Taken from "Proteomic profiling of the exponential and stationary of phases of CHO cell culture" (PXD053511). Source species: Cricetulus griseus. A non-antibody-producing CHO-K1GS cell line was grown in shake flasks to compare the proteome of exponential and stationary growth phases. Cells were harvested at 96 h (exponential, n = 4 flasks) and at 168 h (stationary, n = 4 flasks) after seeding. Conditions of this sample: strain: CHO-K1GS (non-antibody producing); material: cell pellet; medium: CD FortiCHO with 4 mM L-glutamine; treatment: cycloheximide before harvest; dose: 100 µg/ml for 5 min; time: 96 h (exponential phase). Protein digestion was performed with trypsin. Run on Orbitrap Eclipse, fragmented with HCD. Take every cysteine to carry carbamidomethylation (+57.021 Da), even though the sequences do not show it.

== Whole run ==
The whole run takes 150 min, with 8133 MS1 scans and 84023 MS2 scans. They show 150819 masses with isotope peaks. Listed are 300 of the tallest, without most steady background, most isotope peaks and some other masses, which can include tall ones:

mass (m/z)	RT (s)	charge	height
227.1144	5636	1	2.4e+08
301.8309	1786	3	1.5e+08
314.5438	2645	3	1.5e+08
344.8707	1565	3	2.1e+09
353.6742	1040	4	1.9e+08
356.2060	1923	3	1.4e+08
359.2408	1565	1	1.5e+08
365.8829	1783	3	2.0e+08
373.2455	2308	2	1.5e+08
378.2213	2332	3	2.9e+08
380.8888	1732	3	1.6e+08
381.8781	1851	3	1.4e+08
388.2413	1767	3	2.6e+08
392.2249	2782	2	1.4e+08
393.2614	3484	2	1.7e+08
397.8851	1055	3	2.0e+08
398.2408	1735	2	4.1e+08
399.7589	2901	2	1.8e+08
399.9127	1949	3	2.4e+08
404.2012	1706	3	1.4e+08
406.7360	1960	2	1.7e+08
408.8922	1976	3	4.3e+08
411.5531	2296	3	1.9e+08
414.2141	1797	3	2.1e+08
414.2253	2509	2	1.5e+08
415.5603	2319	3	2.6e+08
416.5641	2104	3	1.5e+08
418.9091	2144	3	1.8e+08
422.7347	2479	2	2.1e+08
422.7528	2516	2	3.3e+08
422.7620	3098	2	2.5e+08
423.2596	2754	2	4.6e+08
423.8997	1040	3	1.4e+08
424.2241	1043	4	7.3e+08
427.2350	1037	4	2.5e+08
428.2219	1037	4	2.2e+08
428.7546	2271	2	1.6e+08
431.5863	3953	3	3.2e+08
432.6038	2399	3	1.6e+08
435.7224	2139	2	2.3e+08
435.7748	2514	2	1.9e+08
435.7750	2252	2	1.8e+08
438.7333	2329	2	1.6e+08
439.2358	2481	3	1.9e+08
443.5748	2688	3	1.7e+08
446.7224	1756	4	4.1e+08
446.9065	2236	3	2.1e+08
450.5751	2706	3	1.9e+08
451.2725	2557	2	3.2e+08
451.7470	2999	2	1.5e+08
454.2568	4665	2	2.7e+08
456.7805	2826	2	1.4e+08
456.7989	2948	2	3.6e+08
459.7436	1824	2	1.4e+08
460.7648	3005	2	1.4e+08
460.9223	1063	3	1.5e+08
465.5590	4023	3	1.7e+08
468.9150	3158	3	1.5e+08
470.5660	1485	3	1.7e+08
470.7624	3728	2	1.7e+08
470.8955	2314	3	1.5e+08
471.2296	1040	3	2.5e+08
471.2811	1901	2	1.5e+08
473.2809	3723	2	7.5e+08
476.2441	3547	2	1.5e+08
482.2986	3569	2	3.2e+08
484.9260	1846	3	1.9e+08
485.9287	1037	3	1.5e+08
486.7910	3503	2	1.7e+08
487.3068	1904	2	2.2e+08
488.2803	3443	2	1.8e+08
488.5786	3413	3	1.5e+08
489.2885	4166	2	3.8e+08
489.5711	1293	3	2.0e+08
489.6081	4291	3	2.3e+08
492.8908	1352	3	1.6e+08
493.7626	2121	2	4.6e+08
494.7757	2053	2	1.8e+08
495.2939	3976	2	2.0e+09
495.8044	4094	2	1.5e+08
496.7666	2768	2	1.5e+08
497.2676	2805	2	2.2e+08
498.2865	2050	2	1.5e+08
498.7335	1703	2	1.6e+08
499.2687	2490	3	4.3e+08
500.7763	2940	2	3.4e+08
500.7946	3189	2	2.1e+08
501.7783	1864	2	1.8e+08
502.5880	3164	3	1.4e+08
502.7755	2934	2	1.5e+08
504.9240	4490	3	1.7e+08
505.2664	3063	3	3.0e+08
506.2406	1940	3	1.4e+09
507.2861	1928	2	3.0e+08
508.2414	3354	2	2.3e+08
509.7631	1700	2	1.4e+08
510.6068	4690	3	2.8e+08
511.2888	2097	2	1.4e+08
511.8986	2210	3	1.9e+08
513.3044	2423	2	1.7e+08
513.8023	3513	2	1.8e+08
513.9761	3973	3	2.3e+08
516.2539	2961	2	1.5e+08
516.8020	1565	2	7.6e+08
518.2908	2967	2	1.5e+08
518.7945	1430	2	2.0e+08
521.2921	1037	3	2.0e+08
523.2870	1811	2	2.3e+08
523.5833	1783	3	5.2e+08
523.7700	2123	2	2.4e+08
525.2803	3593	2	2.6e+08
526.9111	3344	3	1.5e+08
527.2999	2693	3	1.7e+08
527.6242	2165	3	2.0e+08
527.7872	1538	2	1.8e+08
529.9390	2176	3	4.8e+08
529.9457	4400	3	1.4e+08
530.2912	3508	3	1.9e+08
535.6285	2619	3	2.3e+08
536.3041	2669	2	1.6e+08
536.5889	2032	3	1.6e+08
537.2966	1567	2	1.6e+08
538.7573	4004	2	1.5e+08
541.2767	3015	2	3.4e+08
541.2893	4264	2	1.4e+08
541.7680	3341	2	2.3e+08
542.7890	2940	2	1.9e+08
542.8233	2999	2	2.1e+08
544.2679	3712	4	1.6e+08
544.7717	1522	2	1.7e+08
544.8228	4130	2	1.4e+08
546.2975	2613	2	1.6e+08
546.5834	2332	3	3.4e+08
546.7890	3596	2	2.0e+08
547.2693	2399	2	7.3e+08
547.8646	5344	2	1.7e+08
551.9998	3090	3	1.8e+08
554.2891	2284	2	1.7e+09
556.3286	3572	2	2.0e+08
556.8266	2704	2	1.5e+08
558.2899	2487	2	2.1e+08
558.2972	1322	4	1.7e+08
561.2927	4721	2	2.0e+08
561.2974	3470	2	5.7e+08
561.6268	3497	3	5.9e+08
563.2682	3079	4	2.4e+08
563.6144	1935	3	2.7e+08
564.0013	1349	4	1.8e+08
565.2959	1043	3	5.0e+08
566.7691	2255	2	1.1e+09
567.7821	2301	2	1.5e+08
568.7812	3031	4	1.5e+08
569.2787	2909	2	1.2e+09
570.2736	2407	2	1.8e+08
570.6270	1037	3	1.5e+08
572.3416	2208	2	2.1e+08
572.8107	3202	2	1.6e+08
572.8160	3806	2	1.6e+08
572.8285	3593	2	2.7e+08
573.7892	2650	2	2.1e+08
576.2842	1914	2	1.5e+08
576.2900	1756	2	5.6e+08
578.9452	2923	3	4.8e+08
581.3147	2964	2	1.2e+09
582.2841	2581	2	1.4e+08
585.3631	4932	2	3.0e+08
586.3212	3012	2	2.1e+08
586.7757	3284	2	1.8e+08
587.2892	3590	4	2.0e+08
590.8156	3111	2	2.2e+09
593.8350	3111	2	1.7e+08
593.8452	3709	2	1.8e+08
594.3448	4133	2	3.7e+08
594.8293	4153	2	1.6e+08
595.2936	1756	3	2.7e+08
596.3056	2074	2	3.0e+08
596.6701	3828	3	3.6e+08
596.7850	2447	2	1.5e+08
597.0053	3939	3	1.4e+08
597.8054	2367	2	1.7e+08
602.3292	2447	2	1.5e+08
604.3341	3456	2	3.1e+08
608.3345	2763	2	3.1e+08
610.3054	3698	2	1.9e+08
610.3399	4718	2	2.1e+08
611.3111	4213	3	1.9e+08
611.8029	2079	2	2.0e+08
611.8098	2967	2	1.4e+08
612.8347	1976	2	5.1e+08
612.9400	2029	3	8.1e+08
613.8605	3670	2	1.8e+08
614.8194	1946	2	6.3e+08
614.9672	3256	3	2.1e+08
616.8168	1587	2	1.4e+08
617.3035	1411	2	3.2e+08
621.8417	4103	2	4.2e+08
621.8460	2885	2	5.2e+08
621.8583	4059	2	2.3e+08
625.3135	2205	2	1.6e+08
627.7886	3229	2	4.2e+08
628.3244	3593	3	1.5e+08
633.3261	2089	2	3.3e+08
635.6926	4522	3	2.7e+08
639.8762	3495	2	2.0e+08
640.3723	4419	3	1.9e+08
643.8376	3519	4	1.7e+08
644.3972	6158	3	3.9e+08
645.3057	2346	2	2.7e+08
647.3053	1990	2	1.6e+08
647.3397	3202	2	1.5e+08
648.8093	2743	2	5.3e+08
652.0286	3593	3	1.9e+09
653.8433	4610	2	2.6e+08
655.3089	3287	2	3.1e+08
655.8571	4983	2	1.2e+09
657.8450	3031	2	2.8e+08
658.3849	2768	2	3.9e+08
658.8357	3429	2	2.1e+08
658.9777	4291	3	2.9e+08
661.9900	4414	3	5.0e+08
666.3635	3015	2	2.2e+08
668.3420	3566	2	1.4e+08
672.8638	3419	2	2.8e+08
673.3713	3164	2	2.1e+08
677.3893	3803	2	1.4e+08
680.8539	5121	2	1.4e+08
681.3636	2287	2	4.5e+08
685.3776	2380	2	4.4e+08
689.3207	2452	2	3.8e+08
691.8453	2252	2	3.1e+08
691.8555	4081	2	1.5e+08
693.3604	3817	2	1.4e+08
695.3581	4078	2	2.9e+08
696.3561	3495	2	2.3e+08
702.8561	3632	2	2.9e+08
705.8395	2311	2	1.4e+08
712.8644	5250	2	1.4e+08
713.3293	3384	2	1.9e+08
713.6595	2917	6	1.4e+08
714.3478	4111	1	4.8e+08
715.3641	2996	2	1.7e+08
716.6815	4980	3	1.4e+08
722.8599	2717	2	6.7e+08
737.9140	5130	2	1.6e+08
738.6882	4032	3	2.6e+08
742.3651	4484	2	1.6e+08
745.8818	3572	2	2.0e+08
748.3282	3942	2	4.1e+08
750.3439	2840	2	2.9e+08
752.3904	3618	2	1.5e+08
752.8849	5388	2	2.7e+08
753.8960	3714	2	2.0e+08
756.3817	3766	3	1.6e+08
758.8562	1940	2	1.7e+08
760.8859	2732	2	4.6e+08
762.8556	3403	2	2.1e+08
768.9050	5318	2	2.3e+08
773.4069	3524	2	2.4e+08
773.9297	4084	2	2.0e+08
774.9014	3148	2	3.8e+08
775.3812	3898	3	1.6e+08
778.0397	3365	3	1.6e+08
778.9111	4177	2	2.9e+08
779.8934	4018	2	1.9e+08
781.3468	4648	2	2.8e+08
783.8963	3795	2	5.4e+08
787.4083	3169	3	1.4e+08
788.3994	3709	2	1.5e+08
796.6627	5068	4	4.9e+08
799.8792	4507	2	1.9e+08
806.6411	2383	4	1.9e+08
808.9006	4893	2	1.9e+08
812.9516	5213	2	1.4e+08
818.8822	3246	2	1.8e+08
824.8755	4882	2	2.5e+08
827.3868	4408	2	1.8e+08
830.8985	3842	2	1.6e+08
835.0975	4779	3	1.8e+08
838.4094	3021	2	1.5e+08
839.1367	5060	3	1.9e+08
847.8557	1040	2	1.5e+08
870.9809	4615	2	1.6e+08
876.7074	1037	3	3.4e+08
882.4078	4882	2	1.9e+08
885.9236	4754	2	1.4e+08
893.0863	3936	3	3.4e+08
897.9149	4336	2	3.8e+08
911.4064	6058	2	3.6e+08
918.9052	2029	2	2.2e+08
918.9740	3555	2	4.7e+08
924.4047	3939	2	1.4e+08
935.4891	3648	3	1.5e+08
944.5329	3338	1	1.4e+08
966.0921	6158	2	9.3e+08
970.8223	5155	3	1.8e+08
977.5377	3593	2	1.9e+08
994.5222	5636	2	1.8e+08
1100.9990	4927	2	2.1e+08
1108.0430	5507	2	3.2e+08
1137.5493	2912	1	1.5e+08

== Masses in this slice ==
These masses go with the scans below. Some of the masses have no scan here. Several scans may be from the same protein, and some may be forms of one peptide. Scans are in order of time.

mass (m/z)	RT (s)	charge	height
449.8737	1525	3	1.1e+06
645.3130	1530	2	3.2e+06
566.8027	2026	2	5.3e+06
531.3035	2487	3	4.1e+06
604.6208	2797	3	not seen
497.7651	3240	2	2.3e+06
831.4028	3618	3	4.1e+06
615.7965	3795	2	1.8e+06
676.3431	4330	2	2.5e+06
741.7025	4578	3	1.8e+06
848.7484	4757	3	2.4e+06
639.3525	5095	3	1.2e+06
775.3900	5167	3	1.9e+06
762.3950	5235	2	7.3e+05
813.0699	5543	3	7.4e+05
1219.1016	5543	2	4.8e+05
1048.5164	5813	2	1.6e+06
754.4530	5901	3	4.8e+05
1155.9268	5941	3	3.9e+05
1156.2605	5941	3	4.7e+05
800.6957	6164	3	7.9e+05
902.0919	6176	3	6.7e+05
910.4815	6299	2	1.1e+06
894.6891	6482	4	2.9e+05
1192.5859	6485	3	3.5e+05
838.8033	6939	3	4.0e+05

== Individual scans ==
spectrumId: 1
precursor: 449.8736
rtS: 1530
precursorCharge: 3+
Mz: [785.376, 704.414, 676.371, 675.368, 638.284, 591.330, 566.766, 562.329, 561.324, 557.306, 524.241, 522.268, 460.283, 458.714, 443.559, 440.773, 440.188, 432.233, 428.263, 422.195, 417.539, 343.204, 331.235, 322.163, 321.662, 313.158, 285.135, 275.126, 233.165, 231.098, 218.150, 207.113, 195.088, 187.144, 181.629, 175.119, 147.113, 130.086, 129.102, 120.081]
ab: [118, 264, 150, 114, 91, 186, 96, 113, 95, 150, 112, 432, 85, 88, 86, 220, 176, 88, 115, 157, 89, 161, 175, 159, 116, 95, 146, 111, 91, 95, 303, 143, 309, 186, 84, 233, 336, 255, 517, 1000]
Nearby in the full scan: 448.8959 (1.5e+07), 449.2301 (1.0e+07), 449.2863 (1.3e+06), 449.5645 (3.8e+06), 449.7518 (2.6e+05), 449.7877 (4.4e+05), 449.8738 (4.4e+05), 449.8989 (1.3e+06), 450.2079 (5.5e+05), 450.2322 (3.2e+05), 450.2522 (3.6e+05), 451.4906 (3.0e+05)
Proposed peptide: QATMMGSHDELK
Confidence: 90%
Competing matches: n/a
Protein: DNA-directed RNA polymerase subunit (Polr1a, A0A9J7GIK1)
Ions assigned:
ion	m/z
y1-H2O	129.102
y1-NH3	130.086
y1	147.113
y8 2+	458.714
y9 2+	524.241
y7	785.376

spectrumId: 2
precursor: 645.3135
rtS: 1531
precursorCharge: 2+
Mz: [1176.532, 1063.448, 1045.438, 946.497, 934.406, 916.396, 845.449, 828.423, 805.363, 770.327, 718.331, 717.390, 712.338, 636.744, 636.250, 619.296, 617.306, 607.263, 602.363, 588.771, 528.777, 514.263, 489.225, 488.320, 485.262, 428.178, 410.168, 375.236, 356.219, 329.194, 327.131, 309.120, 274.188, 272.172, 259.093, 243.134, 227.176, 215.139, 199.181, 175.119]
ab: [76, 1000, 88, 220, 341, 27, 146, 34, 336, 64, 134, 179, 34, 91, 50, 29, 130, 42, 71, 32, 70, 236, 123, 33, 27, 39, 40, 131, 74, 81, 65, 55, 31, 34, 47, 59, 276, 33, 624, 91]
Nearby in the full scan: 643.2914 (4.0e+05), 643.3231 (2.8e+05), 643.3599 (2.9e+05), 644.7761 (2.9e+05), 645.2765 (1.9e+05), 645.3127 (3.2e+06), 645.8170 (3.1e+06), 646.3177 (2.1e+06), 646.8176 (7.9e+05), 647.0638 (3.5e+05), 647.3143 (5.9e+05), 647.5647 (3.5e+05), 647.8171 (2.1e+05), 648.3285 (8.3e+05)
Proposed peptide: IIEESTQCGPR
Confidence: 99%
Competing matches: n/a
Protein: DNA-directed RNA polymerase subunit (Polr1a, A0A9J7GIK1)
Ions assigned:
ion	m/z
y1	175.119
a2	199.181
internal-IE-CO	215.139
b2	227.176
internal-IE	243.134
internal-EE	259.093
y2	272.172
y3	329.194
b3	356.219
b4	485.262
y4	489.225
y10 2+	588.771
y6	718.331
y7	805.363
y8-H2O	916.396
y8	934.406
y9-H2O	1045.438
y9	1063.448
y10	1176.532
Another precursor seems to contribute: ESQTQDNITVR (2+), giving y2 274.188, y3 375.236, y4 488.320, y5 602.363, y6 717.390, y7 845.449, y8 946.497

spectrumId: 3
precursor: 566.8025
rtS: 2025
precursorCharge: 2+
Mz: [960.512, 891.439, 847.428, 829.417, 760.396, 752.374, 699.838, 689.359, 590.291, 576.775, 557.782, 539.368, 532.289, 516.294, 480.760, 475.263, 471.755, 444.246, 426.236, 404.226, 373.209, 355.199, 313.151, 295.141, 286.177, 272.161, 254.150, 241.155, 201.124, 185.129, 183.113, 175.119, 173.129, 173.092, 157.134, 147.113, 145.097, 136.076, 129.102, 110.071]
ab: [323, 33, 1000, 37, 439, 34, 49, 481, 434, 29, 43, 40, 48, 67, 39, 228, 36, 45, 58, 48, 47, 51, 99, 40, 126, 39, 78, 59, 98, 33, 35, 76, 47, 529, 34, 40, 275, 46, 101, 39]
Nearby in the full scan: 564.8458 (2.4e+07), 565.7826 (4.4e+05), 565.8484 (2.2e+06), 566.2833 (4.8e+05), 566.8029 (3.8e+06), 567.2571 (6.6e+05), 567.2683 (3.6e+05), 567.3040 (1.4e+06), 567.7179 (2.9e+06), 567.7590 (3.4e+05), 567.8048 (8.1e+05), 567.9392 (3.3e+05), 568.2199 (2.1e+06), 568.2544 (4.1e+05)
Proposed peptide: TALSAVDATQR
Confidence: 99%
Competing matches: n/a
Protein: DNA-directed RNA polymerase subunit (Polr1a, A0A9J7GIK1)
Ions assigned:
ion	m/z
a2	145.097
internal-AL-CO	157.134
b2	173.092
internal-LS-CO	173.129
y1	175.119
internal-LS-H2O	183.113
internal-AL	185.129
internal-LS	201.124
internal-ALS-H2O	254.150
internal-ALS	272.161
b3	286.177
b4-H2O	355.199
b4	373.209
y3	404.226
b5-H2O	426.236
b5	444.246
y9-H2O 2+	471.755
y4	475.263
y9 2+	480.760
y5	590.291
y6	689.359
y7	760.396
y8-H2O	829.417
y8	847.428
y9	960.512

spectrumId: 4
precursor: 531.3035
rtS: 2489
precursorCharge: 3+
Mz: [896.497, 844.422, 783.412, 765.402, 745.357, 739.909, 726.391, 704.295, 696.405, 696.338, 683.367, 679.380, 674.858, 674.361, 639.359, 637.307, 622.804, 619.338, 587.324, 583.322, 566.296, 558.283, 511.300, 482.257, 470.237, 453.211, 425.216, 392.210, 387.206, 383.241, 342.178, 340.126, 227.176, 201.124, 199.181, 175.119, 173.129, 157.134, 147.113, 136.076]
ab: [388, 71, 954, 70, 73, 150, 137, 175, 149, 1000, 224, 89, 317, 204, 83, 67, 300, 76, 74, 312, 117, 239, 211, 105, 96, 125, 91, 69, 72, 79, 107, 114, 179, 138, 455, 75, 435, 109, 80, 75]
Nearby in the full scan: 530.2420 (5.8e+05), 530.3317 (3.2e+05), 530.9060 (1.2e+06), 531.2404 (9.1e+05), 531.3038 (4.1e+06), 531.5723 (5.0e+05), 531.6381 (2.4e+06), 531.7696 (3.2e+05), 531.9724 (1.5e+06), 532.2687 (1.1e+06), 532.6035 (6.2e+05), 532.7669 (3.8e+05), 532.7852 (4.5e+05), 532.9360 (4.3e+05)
Proposed peptide: ILQNNLLGSQGAHVK
Confidence: 99%
Competing matches: n/a
Protein: DNA-directed RNA polymerase subunit (Polr1a, A0A9J7GIK1)
Ions assigned:
ion	m/z
y1	147.113
a2	199.181
b2	227.176
internal-NNL	342.178
y3	383.241
y8 2+	392.210
internal-LQNN	470.237
y5	511.300
b5-NH3	566.296
b5	583.322
y12 2+	619.338
y6	639.359
y13-H2O 2+	674.361
y13-NH3 2+	674.858
b6-NH3	679.380
y13 2+	683.367
b6	696.405
y7	726.391
y14 2+	739.909
y8-H2O	765.402
y8	783.412
y9	896.497

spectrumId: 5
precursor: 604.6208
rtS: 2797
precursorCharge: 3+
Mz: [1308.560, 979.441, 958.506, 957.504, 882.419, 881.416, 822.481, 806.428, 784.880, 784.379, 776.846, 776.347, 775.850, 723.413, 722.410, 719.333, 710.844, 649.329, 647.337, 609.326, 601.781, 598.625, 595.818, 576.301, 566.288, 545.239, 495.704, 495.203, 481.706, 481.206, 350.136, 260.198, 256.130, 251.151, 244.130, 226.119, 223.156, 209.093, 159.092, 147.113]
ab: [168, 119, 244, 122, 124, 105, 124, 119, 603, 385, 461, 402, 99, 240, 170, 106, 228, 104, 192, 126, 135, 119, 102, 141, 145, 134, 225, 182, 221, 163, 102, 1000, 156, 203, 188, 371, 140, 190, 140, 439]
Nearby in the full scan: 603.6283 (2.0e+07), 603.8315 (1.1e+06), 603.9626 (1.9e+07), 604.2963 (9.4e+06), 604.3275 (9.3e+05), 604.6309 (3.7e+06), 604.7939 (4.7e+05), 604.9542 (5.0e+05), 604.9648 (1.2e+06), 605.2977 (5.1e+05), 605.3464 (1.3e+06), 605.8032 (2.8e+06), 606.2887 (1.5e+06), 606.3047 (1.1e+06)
Proposed peptide: KIDDYSQEWAAQTEK
Confidence: 90%
Competing matches: n/a
Protein: DNA-directed RNA polymerase subunit (Polr1a, A0A9J7GIK1)
Ions assigned:
ion	m/z
y1	147.113
Imm-W	159.092
y4-H2O 2+	244.130
b8-NH3 2+	481.706
y5	576.301
p-H2O 3+	598.625
y6	647.337
y13-H2O 2+	776.846
b8	979.441

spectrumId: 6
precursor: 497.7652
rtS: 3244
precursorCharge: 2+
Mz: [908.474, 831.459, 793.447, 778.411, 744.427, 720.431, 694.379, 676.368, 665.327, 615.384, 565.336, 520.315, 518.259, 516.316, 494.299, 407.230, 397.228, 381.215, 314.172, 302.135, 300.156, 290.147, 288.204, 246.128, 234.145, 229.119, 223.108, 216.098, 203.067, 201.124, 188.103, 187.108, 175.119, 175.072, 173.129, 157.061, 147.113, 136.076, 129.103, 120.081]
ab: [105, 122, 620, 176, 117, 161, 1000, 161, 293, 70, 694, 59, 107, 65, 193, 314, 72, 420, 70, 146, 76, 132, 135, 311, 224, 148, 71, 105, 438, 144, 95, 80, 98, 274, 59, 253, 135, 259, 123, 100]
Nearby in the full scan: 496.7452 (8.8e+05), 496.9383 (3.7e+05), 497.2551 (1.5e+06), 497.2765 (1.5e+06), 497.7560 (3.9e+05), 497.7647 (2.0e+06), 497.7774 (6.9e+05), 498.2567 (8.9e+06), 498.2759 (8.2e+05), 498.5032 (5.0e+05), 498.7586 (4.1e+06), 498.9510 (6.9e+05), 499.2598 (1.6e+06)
Proposed peptide: YSEVLDLR
Confidence: 99%
Competing matches: n/a
Protein: DNA-directed RNA polymerase subunit (Polr1a, A0A9J7GIK1)
Ions assigned:
ion	m/z
Imm-Y	136.076
y1	175.119
a2	223.108
y2	288.204
y7-H2O 2+	407.230
y4	516.316
y5	615.384
y6	744.427
y7	831.459

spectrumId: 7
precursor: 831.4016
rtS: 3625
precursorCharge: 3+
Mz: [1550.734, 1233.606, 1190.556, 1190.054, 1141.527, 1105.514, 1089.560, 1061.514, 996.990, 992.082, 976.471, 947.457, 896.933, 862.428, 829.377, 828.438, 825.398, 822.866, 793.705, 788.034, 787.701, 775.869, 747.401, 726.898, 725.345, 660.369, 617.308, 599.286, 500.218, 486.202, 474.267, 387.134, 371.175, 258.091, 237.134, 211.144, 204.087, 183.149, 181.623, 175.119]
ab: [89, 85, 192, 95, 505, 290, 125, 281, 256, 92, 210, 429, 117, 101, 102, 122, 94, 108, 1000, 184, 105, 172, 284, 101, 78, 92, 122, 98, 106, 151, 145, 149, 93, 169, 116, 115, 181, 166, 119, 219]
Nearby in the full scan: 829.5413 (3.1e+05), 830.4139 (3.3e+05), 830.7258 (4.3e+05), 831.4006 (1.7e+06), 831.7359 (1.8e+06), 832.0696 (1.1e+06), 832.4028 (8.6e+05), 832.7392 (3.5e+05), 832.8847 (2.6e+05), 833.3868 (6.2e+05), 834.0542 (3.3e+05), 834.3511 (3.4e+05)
Proposed peptide: LPCEVTELTTDKENDSSVAIDR
Confidence: 99%
Competing matches: n/a
Protein: DNA-directed RNA polymerase subunit (Polr1a, A0A9J7GIK1)
Ions assigned:
ion	m/z
y1	175.119
a2	183.149
b2	211.144
internal-PC	258.091
b3	371.175
internal-PCE	387.134
y4	474.267
internal-PCEV	486.202
b4	500.218
b5	599.286
y11 2+	617.308
y6	660.369
y13 2+	725.345
y7	747.401
y14 2+	775.869
y21 3+	793.705
p-H2O 3+	825.398
b7	829.377
y8	862.428
y16 2+	896.933
y17 2+	947.457
y9	976.471
y18 2+	996.990
y19 2+	1061.514
y10	1105.514
y20 2+	1141.527
y21 2+	1190.054
y21 2+ M+1	1190.556
y11	1233.606
y14	1550.734

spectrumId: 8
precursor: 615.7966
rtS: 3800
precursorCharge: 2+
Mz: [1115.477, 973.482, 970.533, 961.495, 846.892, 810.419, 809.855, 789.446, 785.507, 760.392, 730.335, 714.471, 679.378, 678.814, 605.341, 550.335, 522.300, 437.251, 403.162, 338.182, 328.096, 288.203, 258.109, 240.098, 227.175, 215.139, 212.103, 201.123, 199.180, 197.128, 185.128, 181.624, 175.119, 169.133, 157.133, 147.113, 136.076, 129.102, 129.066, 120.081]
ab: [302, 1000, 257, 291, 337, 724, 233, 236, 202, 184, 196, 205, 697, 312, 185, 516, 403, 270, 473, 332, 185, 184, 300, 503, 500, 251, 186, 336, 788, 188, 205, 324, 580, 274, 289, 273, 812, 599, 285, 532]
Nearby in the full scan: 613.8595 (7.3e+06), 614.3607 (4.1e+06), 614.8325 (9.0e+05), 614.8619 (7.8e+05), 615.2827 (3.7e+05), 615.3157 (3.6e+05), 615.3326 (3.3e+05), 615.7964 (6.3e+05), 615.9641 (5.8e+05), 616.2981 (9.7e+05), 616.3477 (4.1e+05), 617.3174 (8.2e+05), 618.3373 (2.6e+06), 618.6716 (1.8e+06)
Proposed peptide: EQYMELVYR
Confidence: 99%
Competing matches: n/a
Protein: DNA-directed RNA polymerase subunit (Polr1a, A0A9J7GIK1)
Ions assigned:
ion	m/z
Imm-Y	136.076
y1	175.119
b2-H2O	240.098
b2	258.109
y2	338.182
b3-H2O	403.162
y3	437.251
y4	550.335
y5	679.378
y6	810.419
y7	973.482

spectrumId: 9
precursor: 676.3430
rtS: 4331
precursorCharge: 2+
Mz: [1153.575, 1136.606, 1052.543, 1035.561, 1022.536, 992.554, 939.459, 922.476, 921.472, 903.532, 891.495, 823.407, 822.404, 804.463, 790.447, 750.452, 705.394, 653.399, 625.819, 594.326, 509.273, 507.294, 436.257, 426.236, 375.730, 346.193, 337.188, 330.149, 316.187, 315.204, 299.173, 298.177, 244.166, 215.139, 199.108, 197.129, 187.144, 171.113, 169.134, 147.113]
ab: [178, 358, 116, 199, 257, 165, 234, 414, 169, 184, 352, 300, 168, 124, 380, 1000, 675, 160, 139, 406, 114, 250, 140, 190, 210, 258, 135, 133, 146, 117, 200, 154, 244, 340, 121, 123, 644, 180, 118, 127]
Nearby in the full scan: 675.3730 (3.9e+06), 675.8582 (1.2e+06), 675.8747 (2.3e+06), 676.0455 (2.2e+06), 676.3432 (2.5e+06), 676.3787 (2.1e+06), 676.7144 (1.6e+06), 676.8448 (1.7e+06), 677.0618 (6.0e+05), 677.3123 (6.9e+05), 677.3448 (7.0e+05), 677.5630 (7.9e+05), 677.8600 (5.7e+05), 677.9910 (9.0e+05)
Proposed peptide: TPMMSVPVFNTK
Confidence: 99%
Competing matches: n/a
Protein: DNA-directed RNA polymerase subunit (Polr1a, A0A9J7GIK1)
Ions assigned:
ion	m/z
y1	147.113
a2	171.113
b2	199.108
b3	330.149
y4	509.273
y11 2+	625.819
y6	705.394
y7	804.463
y8	891.495
y9	1022.536
y10	1153.575

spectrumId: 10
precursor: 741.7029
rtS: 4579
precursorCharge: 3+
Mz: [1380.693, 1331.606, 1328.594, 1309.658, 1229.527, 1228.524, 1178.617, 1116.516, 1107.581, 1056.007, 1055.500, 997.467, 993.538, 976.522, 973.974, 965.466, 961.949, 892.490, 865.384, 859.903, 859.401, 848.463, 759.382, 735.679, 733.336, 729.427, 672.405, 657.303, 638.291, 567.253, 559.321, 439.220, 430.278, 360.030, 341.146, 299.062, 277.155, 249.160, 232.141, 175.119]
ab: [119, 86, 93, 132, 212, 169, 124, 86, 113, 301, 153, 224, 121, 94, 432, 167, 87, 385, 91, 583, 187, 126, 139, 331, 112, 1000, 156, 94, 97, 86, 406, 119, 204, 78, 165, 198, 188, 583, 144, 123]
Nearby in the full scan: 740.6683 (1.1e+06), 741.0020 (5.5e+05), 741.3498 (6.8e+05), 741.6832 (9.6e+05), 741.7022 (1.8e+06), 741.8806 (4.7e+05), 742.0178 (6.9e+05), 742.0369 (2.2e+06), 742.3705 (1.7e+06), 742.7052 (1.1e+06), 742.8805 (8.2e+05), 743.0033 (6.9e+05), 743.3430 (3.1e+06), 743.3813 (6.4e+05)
Proposed peptide: LYSNDIHAMANTYGIEAALR
Confidence: 99%
Competing matches: n/a
Protein: DNA-directed RNA polymerase subunit (Polr1a, A0A9J7GIK1)
Ions assigned:
ion	m/z
y1	175.119
a2	249.160
b2	277.155
y4	430.278
y5	559.321
b12-H2O 2+	657.303
y6	672.405
y7	729.427
y14 2+	759.382
y8	892.490
y18-NH3 2+	965.466
y18 2+	973.974
y9	993.538
y19 2+	1055.500
y19 2+ M+1	1056.007
y10	1107.581
b10	1116.516
y11	1178.617
y12	1309.658
b12	1331.606
y13	1380.693

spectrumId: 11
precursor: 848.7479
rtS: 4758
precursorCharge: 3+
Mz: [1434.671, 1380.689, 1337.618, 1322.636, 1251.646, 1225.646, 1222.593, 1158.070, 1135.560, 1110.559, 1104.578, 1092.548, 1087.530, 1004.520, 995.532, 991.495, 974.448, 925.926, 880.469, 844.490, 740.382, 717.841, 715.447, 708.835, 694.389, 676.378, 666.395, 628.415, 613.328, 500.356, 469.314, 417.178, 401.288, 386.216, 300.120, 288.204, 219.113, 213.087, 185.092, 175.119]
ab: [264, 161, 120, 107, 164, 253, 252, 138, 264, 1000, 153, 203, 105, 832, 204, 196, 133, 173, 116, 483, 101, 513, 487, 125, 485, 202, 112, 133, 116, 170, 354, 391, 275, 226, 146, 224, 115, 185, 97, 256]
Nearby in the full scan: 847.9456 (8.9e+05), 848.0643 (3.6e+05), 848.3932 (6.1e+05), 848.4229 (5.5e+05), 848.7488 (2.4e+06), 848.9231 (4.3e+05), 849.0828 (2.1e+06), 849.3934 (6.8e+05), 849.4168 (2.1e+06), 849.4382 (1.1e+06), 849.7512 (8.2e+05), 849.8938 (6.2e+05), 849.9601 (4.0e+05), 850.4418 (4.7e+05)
Proposed peptide: ETPRPIPGFDPDSMCESQVIIR
Confidence: 99%
Competing matches: n/a
Protein: DNA-directed RNA polymerase subunit (Polr1a, A0A9J7GIK1)
Ions assigned:
ion	m/z
y1	175.119
b2-H2O	213.087
y2	288.204
internal-PDS	300.120
y3	401.288
internal-PGFD	417.178
y4	500.356
y5	628.415
a6	666.395
b6-H2O	676.378
b6	694.389
y12-H2O 2+	708.835
y6	715.447
y12 2+	717.841
y7	844.490
y16 2+	925.926
b9	995.532
y8	1004.520
b10-H2O	1092.548
b10	1110.559
y9	1135.560
y10	1222.593
b12	1322.636
y11	1337.618
y12	1434.671
Another precursor seems to contribute: AFVEFLTDEIKEEK (2+), giving b2 219.113, y8 991.495, y9 1104.578, y10 1251.646, y11 1380.689

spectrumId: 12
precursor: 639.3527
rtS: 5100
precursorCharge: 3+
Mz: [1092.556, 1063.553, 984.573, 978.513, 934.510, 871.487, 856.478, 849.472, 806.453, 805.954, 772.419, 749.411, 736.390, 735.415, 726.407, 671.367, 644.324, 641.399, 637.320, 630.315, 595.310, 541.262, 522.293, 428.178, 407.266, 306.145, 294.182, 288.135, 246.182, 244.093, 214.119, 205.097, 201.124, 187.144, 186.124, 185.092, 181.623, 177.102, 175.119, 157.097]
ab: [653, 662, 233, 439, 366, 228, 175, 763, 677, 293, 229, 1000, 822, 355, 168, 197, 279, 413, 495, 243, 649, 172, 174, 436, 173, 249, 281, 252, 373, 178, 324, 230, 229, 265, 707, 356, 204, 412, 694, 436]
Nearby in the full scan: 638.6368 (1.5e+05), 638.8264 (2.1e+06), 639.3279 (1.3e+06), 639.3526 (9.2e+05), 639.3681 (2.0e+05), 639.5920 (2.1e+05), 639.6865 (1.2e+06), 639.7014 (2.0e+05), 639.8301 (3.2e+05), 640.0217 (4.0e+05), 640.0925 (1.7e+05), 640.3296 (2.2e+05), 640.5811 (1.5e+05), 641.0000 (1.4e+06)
Proposed peptide: GFTLGVEDILVKPDADVK
Confidence: 99%
Competing matches: n/a
Protein: DNA-directed RNA polymerase subunit (Polr1a, A0A9J7GIK1)
Ions assigned:
ion	m/z
a2	177.102
b2	205.097
y2	246.182
b3-H2O	288.135
b3	306.145
y6	644.324
y12 2+	671.367
y14 2+	749.411
y7	772.419
y15 2+	805.954
y16 2+	856.478
y8	871.487
y9	984.573
Another precursor seems to contribute: SPNELVDDLFK (2+), giving b2 185.092, y2 294.182, y3 407.266, b4 428.178, y4 522.293, b5 541.262, y5 637.320, y6 736.390, y7 849.472, y8 978.513, y9 1092.556

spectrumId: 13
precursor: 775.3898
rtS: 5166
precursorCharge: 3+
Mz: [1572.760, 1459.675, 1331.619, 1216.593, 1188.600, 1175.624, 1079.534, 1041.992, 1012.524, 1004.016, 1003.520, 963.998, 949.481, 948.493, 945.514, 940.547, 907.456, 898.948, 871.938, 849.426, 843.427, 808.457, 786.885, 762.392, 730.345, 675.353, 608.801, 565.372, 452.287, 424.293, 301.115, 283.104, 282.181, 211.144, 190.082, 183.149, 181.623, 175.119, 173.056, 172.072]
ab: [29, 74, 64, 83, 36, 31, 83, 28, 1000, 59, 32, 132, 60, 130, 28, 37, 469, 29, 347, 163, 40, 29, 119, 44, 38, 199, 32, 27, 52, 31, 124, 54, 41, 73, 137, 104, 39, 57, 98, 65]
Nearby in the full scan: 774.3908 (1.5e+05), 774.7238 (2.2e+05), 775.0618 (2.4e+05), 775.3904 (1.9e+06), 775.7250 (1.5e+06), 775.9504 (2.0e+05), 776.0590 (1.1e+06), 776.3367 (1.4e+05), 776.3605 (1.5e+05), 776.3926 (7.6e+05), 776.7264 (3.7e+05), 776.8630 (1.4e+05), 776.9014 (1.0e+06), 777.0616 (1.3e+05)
Proposed peptide: DGQPLAGLIQDHMVSGANMTIR
Confidence: 99%
Competing matches: n/a
Protein: DNA-directed RNA polymerase subunit (Polr1a, A0A9J7GIK1)
Ions assigned:
ion	m/z
b2	173.056
y1	175.119
internal-PL-CO	183.149
internal-PL	211.144
internal-PLA	282.181
b3-H2O	283.104
b3	301.115
internal-PLAGL	452.287
internal-PLAGLI	565.372
y11 2+	608.801
y19 3+	675.353
y13 2+	730.345
y7	762.392
y14 2+	786.885
y15 2+	843.427
y8	849.426
y16 2+	871.938
y17-NH3 2+	898.948
y17 2+	907.456
y9	948.493
y18 2+	963.998
y19-H2O 2+	1003.520
y19-NH3 2+	1004.016
y19 2+	1012.524
y10	1079.534
y11	1216.593
y12	1331.619
y13	1459.675
y14	1572.760

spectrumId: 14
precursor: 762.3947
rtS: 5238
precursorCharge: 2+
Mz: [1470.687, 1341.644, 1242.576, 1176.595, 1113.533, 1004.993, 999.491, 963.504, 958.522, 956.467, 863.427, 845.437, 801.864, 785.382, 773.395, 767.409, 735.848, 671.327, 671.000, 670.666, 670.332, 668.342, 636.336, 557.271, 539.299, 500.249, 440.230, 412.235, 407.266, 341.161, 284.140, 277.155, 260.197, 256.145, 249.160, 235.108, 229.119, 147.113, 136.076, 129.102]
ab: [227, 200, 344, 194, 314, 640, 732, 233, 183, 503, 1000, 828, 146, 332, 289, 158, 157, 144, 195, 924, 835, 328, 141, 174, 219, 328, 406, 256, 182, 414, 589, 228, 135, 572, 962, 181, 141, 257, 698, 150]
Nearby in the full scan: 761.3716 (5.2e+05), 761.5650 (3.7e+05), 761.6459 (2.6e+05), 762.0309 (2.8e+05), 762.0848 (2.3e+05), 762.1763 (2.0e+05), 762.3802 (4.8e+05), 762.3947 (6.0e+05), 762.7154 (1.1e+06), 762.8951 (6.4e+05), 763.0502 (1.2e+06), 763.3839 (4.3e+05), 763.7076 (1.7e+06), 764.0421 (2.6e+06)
Proposed peptide: SFLSMLPGQSLTDK
Confidence: 90%
Competing matches: n/a
Protein: DNA-directed RNA polymerase subunit (Polr1a, A0A9J7GIK1)
Ions assigned:
ion	m/z
y1-H2O	129.102
y1	147.113
b2	235.108
y12-H2O 2+	636.336
y8	845.437
y9	958.522
y11	1176.595
Another precursor seems to contribute: LYPWGVVEVENPEHNDFLK (3+), giving y2 260.197, b2 277.155, y3 407.266, y6 773.395, y8 999.491, y9 1113.533, y10 1242.576, y11 1341.644, y12 1470.687

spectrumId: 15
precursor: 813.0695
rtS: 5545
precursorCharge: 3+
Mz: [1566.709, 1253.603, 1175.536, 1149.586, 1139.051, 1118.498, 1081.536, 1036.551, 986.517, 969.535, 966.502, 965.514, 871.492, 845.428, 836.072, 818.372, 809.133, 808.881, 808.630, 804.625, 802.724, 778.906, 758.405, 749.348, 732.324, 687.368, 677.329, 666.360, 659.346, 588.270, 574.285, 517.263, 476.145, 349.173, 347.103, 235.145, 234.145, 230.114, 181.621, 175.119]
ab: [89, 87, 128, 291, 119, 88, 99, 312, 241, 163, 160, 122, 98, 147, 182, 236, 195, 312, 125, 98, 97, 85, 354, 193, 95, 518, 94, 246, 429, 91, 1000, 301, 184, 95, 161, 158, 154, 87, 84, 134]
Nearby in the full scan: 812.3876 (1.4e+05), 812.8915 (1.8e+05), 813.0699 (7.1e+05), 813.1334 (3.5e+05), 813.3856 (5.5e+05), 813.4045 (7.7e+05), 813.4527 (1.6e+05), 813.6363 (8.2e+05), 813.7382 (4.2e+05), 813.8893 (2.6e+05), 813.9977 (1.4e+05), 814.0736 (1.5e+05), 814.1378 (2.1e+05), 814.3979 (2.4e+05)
Proposed peptide: YVDSLGNPSANGLYDLALGPADSK
Confidence: 99%
Competing matches: n/a
Protein: DNA-directed RNA polymerase subunit (Polr1a, A0A9J7GIK1)
Ions assigned:
ion	m/z
y2	234.145
a2	235.145
y3	349.173
y5	517.263
y6	574.285
y7	687.368
b7-NH3	732.324
b7	749.348
y8	758.405
y9	871.492
y10	986.517
y11	1149.586
b12	1175.536
b15	1566.709
Another precursor seems to contribute: CGEEIAVQFVDMVK (2+), giving b3 347.103, b4 476.145, y8 965.514, y9 1036.551

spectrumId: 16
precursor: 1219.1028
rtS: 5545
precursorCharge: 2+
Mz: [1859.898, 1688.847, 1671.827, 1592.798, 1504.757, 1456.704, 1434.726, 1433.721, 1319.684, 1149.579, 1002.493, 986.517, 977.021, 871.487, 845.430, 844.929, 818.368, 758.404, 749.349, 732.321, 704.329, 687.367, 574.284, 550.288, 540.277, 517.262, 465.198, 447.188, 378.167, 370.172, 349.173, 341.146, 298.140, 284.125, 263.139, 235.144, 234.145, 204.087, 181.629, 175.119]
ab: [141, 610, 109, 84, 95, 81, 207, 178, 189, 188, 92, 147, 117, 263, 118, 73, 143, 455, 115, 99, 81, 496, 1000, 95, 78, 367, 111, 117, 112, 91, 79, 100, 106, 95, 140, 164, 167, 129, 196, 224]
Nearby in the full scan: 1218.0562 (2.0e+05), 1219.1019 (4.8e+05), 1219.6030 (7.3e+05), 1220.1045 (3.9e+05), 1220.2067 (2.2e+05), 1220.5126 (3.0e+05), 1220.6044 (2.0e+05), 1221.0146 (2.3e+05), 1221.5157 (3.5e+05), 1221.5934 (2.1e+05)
Same neutral mass as scan 15, in a different charge state and at about the same time. Recurring here: that scan's y3, y5, y6, y7, y8, y9, y10 and y11.
Proposed peptide: YVDSLGNPSANGLYDLALGPADSK
Confidence: 99%
Competing matches: n/a
Protein: DNA-directed RNA polymerase subunit (Polr1a, A0A9J7GIK1)
Ions assigned:
ion	m/z
y2	234.145
a2	235.144
b2	263.139
internal-PAD	284.125
internal-GPAD	341.146
y3	349.173
internal-NPSA	370.172
b3	378.167
b4-H2O	447.188
b4	465.198
y5	517.262
internal-PSANGL	540.277
y6	574.284
y7	687.367
b7-NH3	732.321
b7	749.349
y8	758.404
y17 2+	844.929
y17 2+ M+1	845.430
y9	871.487
y10	986.517
y11	1149.579
y13	1319.684
y14	1433.721
y14 M+1	1434.726
y15	1504.757
y17-NH3	1671.827
y17	1688.847
y19	1859.898

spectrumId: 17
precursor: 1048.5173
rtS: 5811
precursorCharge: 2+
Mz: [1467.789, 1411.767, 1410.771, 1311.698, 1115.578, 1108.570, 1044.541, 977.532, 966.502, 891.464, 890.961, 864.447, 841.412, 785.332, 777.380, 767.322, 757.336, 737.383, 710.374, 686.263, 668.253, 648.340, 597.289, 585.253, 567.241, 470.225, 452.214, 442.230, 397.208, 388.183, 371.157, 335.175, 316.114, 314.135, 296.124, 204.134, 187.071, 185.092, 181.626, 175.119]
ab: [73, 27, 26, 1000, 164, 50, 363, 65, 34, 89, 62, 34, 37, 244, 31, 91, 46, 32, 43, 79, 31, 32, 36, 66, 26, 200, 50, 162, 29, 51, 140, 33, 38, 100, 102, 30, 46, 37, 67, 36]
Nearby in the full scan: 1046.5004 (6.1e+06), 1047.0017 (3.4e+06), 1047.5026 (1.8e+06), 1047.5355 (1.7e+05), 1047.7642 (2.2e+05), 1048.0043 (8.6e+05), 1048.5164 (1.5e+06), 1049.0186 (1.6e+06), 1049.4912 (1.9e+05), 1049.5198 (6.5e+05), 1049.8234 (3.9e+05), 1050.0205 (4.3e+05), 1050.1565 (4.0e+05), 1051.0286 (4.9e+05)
Proposed peptide: DAEPSEGVPVAPGIEEALMGK
Confidence: 99%
Competing matches: n/a
Protein: DNA-directed RNA polymerase subunit (Polr1a, A0A9J7GIK1)
Ions assigned:
ion	m/z
internal-PS	185.092
b2	187.071
y2	204.134
internal-EPS-H2O	296.124
internal-EPS	314.135
b3	316.114
y3	335.175
internal-PSEG	371.157
internal-PGIE	397.208
internal-PSEGV	470.225
internal-PGIEEA	597.289
y6	648.340
b7-H2O	668.253
b7	686.263
a8	757.336
b8-H2O	767.322
y7	777.380
b8	785.332
y18 2+	890.961
y18 2+ M+1	891.464
y10	1044.541
y11	1115.578
y13	1311.698
y14	1410.771
y14 M+1	1411.767
y15	1467.789

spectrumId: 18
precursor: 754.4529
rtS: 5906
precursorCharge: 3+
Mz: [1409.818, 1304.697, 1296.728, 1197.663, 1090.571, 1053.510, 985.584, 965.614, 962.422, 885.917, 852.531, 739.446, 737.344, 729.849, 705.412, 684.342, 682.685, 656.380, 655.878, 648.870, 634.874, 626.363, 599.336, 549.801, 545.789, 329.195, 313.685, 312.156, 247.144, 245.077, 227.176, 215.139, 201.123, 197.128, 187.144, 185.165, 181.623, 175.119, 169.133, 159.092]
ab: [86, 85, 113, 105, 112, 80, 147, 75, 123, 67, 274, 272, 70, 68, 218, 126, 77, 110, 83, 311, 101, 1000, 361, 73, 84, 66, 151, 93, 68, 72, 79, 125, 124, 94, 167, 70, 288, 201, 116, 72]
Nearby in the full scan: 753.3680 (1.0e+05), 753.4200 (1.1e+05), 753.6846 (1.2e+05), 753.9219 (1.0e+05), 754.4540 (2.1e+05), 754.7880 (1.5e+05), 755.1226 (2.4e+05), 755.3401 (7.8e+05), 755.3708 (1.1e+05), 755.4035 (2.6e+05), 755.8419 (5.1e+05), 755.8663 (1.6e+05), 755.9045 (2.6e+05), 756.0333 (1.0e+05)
Proposed peptide: VPVLQHPTLPDVLLIPVTGPR
Confidence: 90%
Competing matches: n/a
Protein: NOL1/NOP2/Sun domain family member 6 (Nsun6, G3HHQ4)
Ions assigned:
ion	m/z
a2	169.133
y1	175.119
internal-TL-CO	187.144
b2	197.128
internal-VT	201.123
internal-TL	215.139
internal-LL	227.176
internal-PDV	312.156
y6 2+	313.685
y3	329.195
b11 2+	599.336
y6	626.363
b12 2+	648.870
b13 2+	705.412
y7	739.446
y8	852.531
y9	965.614
b9	985.584
b11	1197.663
b12	1296.728
b13	1409.818

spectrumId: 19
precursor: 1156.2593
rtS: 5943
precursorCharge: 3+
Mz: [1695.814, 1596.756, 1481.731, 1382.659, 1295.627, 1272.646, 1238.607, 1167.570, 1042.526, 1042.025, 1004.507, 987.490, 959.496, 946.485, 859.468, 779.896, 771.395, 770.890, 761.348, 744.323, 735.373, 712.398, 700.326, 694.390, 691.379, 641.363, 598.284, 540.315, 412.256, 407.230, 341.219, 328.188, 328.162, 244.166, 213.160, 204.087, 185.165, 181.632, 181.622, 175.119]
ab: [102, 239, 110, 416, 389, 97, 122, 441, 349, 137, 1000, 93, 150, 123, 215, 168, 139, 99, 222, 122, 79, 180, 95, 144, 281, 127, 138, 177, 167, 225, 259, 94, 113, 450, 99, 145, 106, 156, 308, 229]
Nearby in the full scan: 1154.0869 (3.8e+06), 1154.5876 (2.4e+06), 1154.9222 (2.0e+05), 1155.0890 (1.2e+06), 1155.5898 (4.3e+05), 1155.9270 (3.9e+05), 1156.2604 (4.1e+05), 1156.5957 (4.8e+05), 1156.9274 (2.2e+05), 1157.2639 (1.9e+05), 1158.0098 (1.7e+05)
Proposed peptide: VIQAQTAFSSGPATQAVLVDVSGAYPTDGNLYPK isolated at M+1
Confidence: 99%
Competing matches: n/a
Protein: Syndecan binding protein (Sdcbp, G3HD57)
Ions assigned:
ion	m/z
a2	185.165
b2	213.160
y2	244.166
internal-QAQ	328.162
internal-LVD	328.188
b3	341.219
y3	407.230
b4	412.256
b5	540.315
internal-PTDGNL	598.284
b6	641.363
y6	691.379
b7-H2O	694.390
b7	712.398
b8	859.468
y9	1004.507
y31 3+	1042.526
y10	1167.570
y11	1238.607
y12	1295.627
y13	1382.659
y14	1481.731
y15	1596.756
y16	1695.814

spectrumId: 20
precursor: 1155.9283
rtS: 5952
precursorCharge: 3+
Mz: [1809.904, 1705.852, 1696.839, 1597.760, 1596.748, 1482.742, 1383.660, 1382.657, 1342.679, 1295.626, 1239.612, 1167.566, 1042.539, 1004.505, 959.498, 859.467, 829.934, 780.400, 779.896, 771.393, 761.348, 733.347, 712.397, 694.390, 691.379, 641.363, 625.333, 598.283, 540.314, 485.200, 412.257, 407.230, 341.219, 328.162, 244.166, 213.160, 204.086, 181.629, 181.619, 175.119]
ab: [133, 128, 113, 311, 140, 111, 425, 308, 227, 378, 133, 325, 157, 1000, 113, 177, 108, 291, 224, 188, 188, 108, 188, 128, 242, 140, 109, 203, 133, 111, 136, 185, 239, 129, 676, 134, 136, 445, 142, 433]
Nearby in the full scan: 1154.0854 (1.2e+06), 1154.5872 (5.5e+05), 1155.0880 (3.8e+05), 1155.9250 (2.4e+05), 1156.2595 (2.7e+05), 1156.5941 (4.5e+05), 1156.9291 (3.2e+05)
Proposed peptide: VIQAQTAFSSGPATQAVLVDVSGAYPTDGNLYPK
Confidence: 90%
Competing matches: n/a
Protein: Syndecan binding protein (Sdcbp, G3HD57)
Ions assigned:
ion	m/z
b2	213.160
y2	244.166
internal-QAQ	328.162
b3	341.219
y3	407.230
b4	412.257
internal-PTDGN	485.200
b5	540.314
internal-PTDGNL	598.283
b6	641.363
y6	691.379
b7-H2O	694.390
b7	712.397
b8	859.467
y9	1004.505
y10	1167.566
y12	1295.626
y13	1382.657
y13 M+1	1383.660
y15	1596.748

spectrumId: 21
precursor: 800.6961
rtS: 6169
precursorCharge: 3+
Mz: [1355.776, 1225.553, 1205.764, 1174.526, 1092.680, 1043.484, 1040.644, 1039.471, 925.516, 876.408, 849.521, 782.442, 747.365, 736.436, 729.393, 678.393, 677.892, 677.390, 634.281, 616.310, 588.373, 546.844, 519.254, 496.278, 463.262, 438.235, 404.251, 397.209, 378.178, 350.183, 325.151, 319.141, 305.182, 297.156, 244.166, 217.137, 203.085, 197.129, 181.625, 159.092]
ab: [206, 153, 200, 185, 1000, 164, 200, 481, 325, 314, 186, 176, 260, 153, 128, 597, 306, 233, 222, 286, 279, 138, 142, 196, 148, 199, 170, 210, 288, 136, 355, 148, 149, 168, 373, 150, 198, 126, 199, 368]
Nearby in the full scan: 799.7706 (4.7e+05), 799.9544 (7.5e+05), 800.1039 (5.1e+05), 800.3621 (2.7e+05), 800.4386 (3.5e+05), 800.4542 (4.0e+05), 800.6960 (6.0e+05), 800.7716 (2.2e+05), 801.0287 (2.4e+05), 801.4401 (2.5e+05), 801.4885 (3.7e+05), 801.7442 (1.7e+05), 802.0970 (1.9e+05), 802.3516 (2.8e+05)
Proposed peptide: SPETQQMLQMWYELDEQSR isolated at M+1
Confidence: 90%
Competing matches: n/a
Protein: DNA-directed RNA polymerase subunit (Polr1a, A0A9J7GIK1)
Ions assigned:
ion	m/z
Imm-W	159.092
y4	519.254
y5	634.281
y6	747.365
y7	876.408
y8	1039.471
b9	1043.484
b10	1174.526
y9	1225.553

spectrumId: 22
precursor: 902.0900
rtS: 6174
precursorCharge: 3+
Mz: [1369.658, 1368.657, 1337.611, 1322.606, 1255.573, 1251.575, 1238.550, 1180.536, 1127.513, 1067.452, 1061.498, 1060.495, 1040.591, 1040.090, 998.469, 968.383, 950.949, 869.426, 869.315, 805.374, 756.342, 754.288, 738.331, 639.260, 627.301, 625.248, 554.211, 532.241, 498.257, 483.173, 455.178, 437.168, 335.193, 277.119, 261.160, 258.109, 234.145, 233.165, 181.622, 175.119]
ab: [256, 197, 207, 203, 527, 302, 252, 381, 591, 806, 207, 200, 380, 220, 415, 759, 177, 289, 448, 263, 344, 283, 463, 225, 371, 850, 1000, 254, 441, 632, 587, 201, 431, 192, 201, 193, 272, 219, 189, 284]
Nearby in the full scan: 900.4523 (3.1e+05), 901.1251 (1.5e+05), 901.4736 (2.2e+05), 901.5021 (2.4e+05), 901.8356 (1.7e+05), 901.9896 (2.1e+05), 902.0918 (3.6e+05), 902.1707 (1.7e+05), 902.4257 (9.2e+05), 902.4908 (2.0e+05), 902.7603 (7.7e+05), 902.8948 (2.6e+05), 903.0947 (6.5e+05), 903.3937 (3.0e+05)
Proposed peptide: FLEETANPSAFEIQEELEEYTSK
Confidence: 99%
Competing matches: n/a
Protein: DNA-directed RNA polymerase subunit (Polr1a, A0A9J7GIK1)
Ions assigned:
ion	m/z
a2	233.165
y2	234.145
b2	261.160
y3	335.193
y4	498.257
internal-PSAFE	532.241
y5	627.301
y6-H2O	738.331
y6	756.342
b7	805.374
y7	869.426
y8	998.469
b10	1060.495
b10 M+1	1061.498
y9	1127.513
y10-NH3	1238.550
y10	1255.573
y11	1368.657
y11 M+1	1369.658

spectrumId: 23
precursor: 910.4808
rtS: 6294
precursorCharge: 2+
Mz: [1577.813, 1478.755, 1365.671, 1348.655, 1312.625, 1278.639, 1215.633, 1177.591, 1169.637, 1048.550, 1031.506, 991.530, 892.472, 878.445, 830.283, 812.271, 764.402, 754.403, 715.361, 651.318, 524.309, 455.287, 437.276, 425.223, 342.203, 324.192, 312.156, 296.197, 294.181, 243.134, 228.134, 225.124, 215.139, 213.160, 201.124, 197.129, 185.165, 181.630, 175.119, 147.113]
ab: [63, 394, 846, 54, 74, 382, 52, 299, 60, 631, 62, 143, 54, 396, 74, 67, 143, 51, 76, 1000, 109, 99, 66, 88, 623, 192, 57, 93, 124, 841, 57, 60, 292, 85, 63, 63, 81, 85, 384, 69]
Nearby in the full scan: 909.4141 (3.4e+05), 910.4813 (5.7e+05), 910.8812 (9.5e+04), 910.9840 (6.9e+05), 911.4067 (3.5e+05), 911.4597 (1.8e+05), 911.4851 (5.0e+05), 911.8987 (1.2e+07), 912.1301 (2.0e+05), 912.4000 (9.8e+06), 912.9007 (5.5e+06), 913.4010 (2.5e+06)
Proposed peptide: ELVLSTEGINLPEMFK
Confidence: 99%
Competing matches: n/a
Protein: DNA-directed RNA polymerase subunit (Polr1a, A0A9J7GIK1)
Ions assigned:
ion	m/z
y1	147.113
internal-LV-CO	185.165
internal-LS	201.124
internal-LV	213.160
a2	215.139
b2-H2O	225.124
internal-IN	228.134
b2	243.134
y2	294.181
b3-H2O	324.192
b3	342.203
y3	425.223
b4-H2O	437.276
b4	455.287
b5-H2O	524.309
y5	651.318
b7-H2O	754.403
y6	764.402
y7	878.445
y8	991.530
y9	1048.550
b11	1169.637
y10	1177.591
y11	1278.639
y12-NH3	1348.655
y12	1365.671
y13	1478.755
y14	1577.813

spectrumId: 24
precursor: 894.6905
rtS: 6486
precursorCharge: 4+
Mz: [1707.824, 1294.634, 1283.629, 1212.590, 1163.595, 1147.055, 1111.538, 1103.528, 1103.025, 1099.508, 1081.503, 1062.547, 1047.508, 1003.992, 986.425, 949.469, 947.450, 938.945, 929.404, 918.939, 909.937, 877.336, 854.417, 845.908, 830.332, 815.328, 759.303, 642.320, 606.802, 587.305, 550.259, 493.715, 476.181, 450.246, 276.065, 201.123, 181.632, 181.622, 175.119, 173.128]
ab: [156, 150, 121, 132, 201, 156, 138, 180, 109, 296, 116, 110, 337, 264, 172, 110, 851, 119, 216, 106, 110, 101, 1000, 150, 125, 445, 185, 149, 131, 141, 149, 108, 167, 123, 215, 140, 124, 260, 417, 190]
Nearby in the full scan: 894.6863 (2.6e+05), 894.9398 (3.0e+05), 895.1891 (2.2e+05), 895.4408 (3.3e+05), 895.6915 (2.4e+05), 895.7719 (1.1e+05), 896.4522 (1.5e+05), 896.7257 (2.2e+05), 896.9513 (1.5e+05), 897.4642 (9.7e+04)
Proposed peptide: SLCDPGEAVGLLAAQSIGEPSTQMTLNTFHFAGR
Confidence: 99%
Competing matches: n/a
Protein: DNA-directed RNA polymerase subunit (Polr1a, A0A9J7GIK1)
Ions assigned:
ion	m/z
a2	173.128
y1	175.119
b2	201.123
internal-CD	276.065
y4	450.246
b4	476.181
y5	587.305
b7	759.303
b8	830.332
y15-NH3 2+	845.908
y15 2+	854.417
y16-H2O 2+	909.937
y16 2+	918.939
b9	929.404
y17 2+	947.450
y8	949.469
b10	986.425
y18 2+	1003.992
y19 2+	1047.508
y9	1062.547
b11-H2O	1081.503
b11	1099.508
y20-NH3 2+	1103.025
y20-NH3 2+ M+1	1103.528
y20 2+	1111.538
y21 2+	1147.055
y10	1163.595
b12	1212.590
b13	1283.629
y11	1294.634
y15	1707.824

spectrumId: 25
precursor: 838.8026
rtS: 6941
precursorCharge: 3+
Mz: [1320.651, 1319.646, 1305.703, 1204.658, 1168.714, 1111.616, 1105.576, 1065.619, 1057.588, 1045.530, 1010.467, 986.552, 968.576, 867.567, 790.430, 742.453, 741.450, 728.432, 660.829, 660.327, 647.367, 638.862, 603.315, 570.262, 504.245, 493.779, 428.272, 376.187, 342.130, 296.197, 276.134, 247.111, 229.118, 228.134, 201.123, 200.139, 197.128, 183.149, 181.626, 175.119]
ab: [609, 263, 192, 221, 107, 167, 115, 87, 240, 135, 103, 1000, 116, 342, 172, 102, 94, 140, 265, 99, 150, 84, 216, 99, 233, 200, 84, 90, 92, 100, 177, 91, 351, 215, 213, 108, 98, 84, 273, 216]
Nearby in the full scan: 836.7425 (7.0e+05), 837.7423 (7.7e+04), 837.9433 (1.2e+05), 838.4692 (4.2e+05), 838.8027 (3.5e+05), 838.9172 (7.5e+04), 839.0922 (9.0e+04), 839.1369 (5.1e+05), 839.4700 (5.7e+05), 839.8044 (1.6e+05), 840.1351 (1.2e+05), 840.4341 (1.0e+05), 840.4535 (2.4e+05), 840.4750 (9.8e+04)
Proposed peptide: QVVSTLLINIIPEDYSPLNLSGK isolated at M+1
Confidence: 60%
Competing matches: n/a
Protein: DNA-directed RNA polymerase subunit (Polr1a, A0A9J7GIK1), if the peptide is right
Ions assigned:
ion	m/z
a2	200.139
b2	228.134
y12 2+	660.327
y12 2+ M+1	660.829
y7	728.432
b7	741.450
b7 M+1	742.453
b9	968.576
y12	1319.646
y12 M+1	1320.651

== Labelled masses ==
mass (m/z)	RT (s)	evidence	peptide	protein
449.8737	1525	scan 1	QATMMGSHDELK	Polr1a
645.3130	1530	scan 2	IIEESTQCGPR	Polr1a
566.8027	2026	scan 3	TALSAVDATQR	Polr1a
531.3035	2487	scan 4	ILQNNLLGSQGAHVK	Polr1a
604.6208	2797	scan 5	KIDDYSQEWAAQTEK	Polr1a
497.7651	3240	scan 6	YSEVLDLR	Polr1a
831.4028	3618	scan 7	LPCEVTELTTDKENDSSVAIDR	Polr1a
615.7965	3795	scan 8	EQYMELVYR	Polr1a
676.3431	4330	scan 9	TPMMSVPVFNTK	Polr1a
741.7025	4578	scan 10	LYSNDIHAMANTYGIEAALR	Polr1a
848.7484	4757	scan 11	ETPRPIPGFDPDSMCESQVIIR	Polr1a
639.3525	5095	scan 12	GFTLGVEDILVKPDADVK	Polr1a
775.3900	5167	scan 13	DGQPLAGLIQDHMVSGANMTIR	Polr1a
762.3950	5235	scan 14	SFLSMLPGQSLTDK	Polr1a
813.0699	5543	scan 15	YVDSLGNPSANGLYDLALGPADSK	Polr1a
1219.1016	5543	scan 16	YVDSLGNPSANGLYDLALGPADSK	Polr1a
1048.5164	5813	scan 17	DAEPSEGVPVAPGIEEALMGK	Polr1a
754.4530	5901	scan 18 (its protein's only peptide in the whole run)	VPVLQHPTLPDVLLIPVTGPR	Nsun6 (rests on one peptide)
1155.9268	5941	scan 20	VIQAQTAFSSGPATQAVLVDVSGAYPTDGNLYPK	Sdcbp
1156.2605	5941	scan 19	VIQAQTAFSSGPATQAVLVDVSGAYPTDGNLYPK isolated at M+1	Sdcbp
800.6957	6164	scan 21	SPETQQMLQMWYELDEQSR isolated at M+1	Polr1a
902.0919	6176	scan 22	FLEETANPSAFEIQEELEEYTSK	Polr1a
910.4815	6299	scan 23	ELVLSTEGINLPEMFK	Polr1a
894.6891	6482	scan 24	SLCDPGEAVGLLAAQSIGEPSTQMTLNTFHFAGR	Polr1a
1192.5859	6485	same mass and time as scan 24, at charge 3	SLCDPGEAVGLLAAQSIGEPSTQMTLNTFHFAGR	Polr1a
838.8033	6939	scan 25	QVVSTLLINIIPEDYSPLNLSGK isolated at M+1 (uncertain)	Polr1a, if the peptide is right

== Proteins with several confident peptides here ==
- Scans 1, 2, 3, 4, 5, 6, 7, 8, 9, 10, 11, 12, 13, 14, 15, 16, 17, 21, 22, 23 and 24: 20 peptides of DNA-directed RNA polymerase subunit (Polr1a, A0A9J7GIK1). These scans cover residues 38-61, 145-182, 239-259, 358-393, 512-522, 630-651, 658-666, 726-747, 801-818, 822-832, 1121-1139, 1173-1187, 1210-1243, 1268-1279, 1573-1596, 1598-1617 and 1681-1692 of its 1718 residues. Scan 25 may belong here too.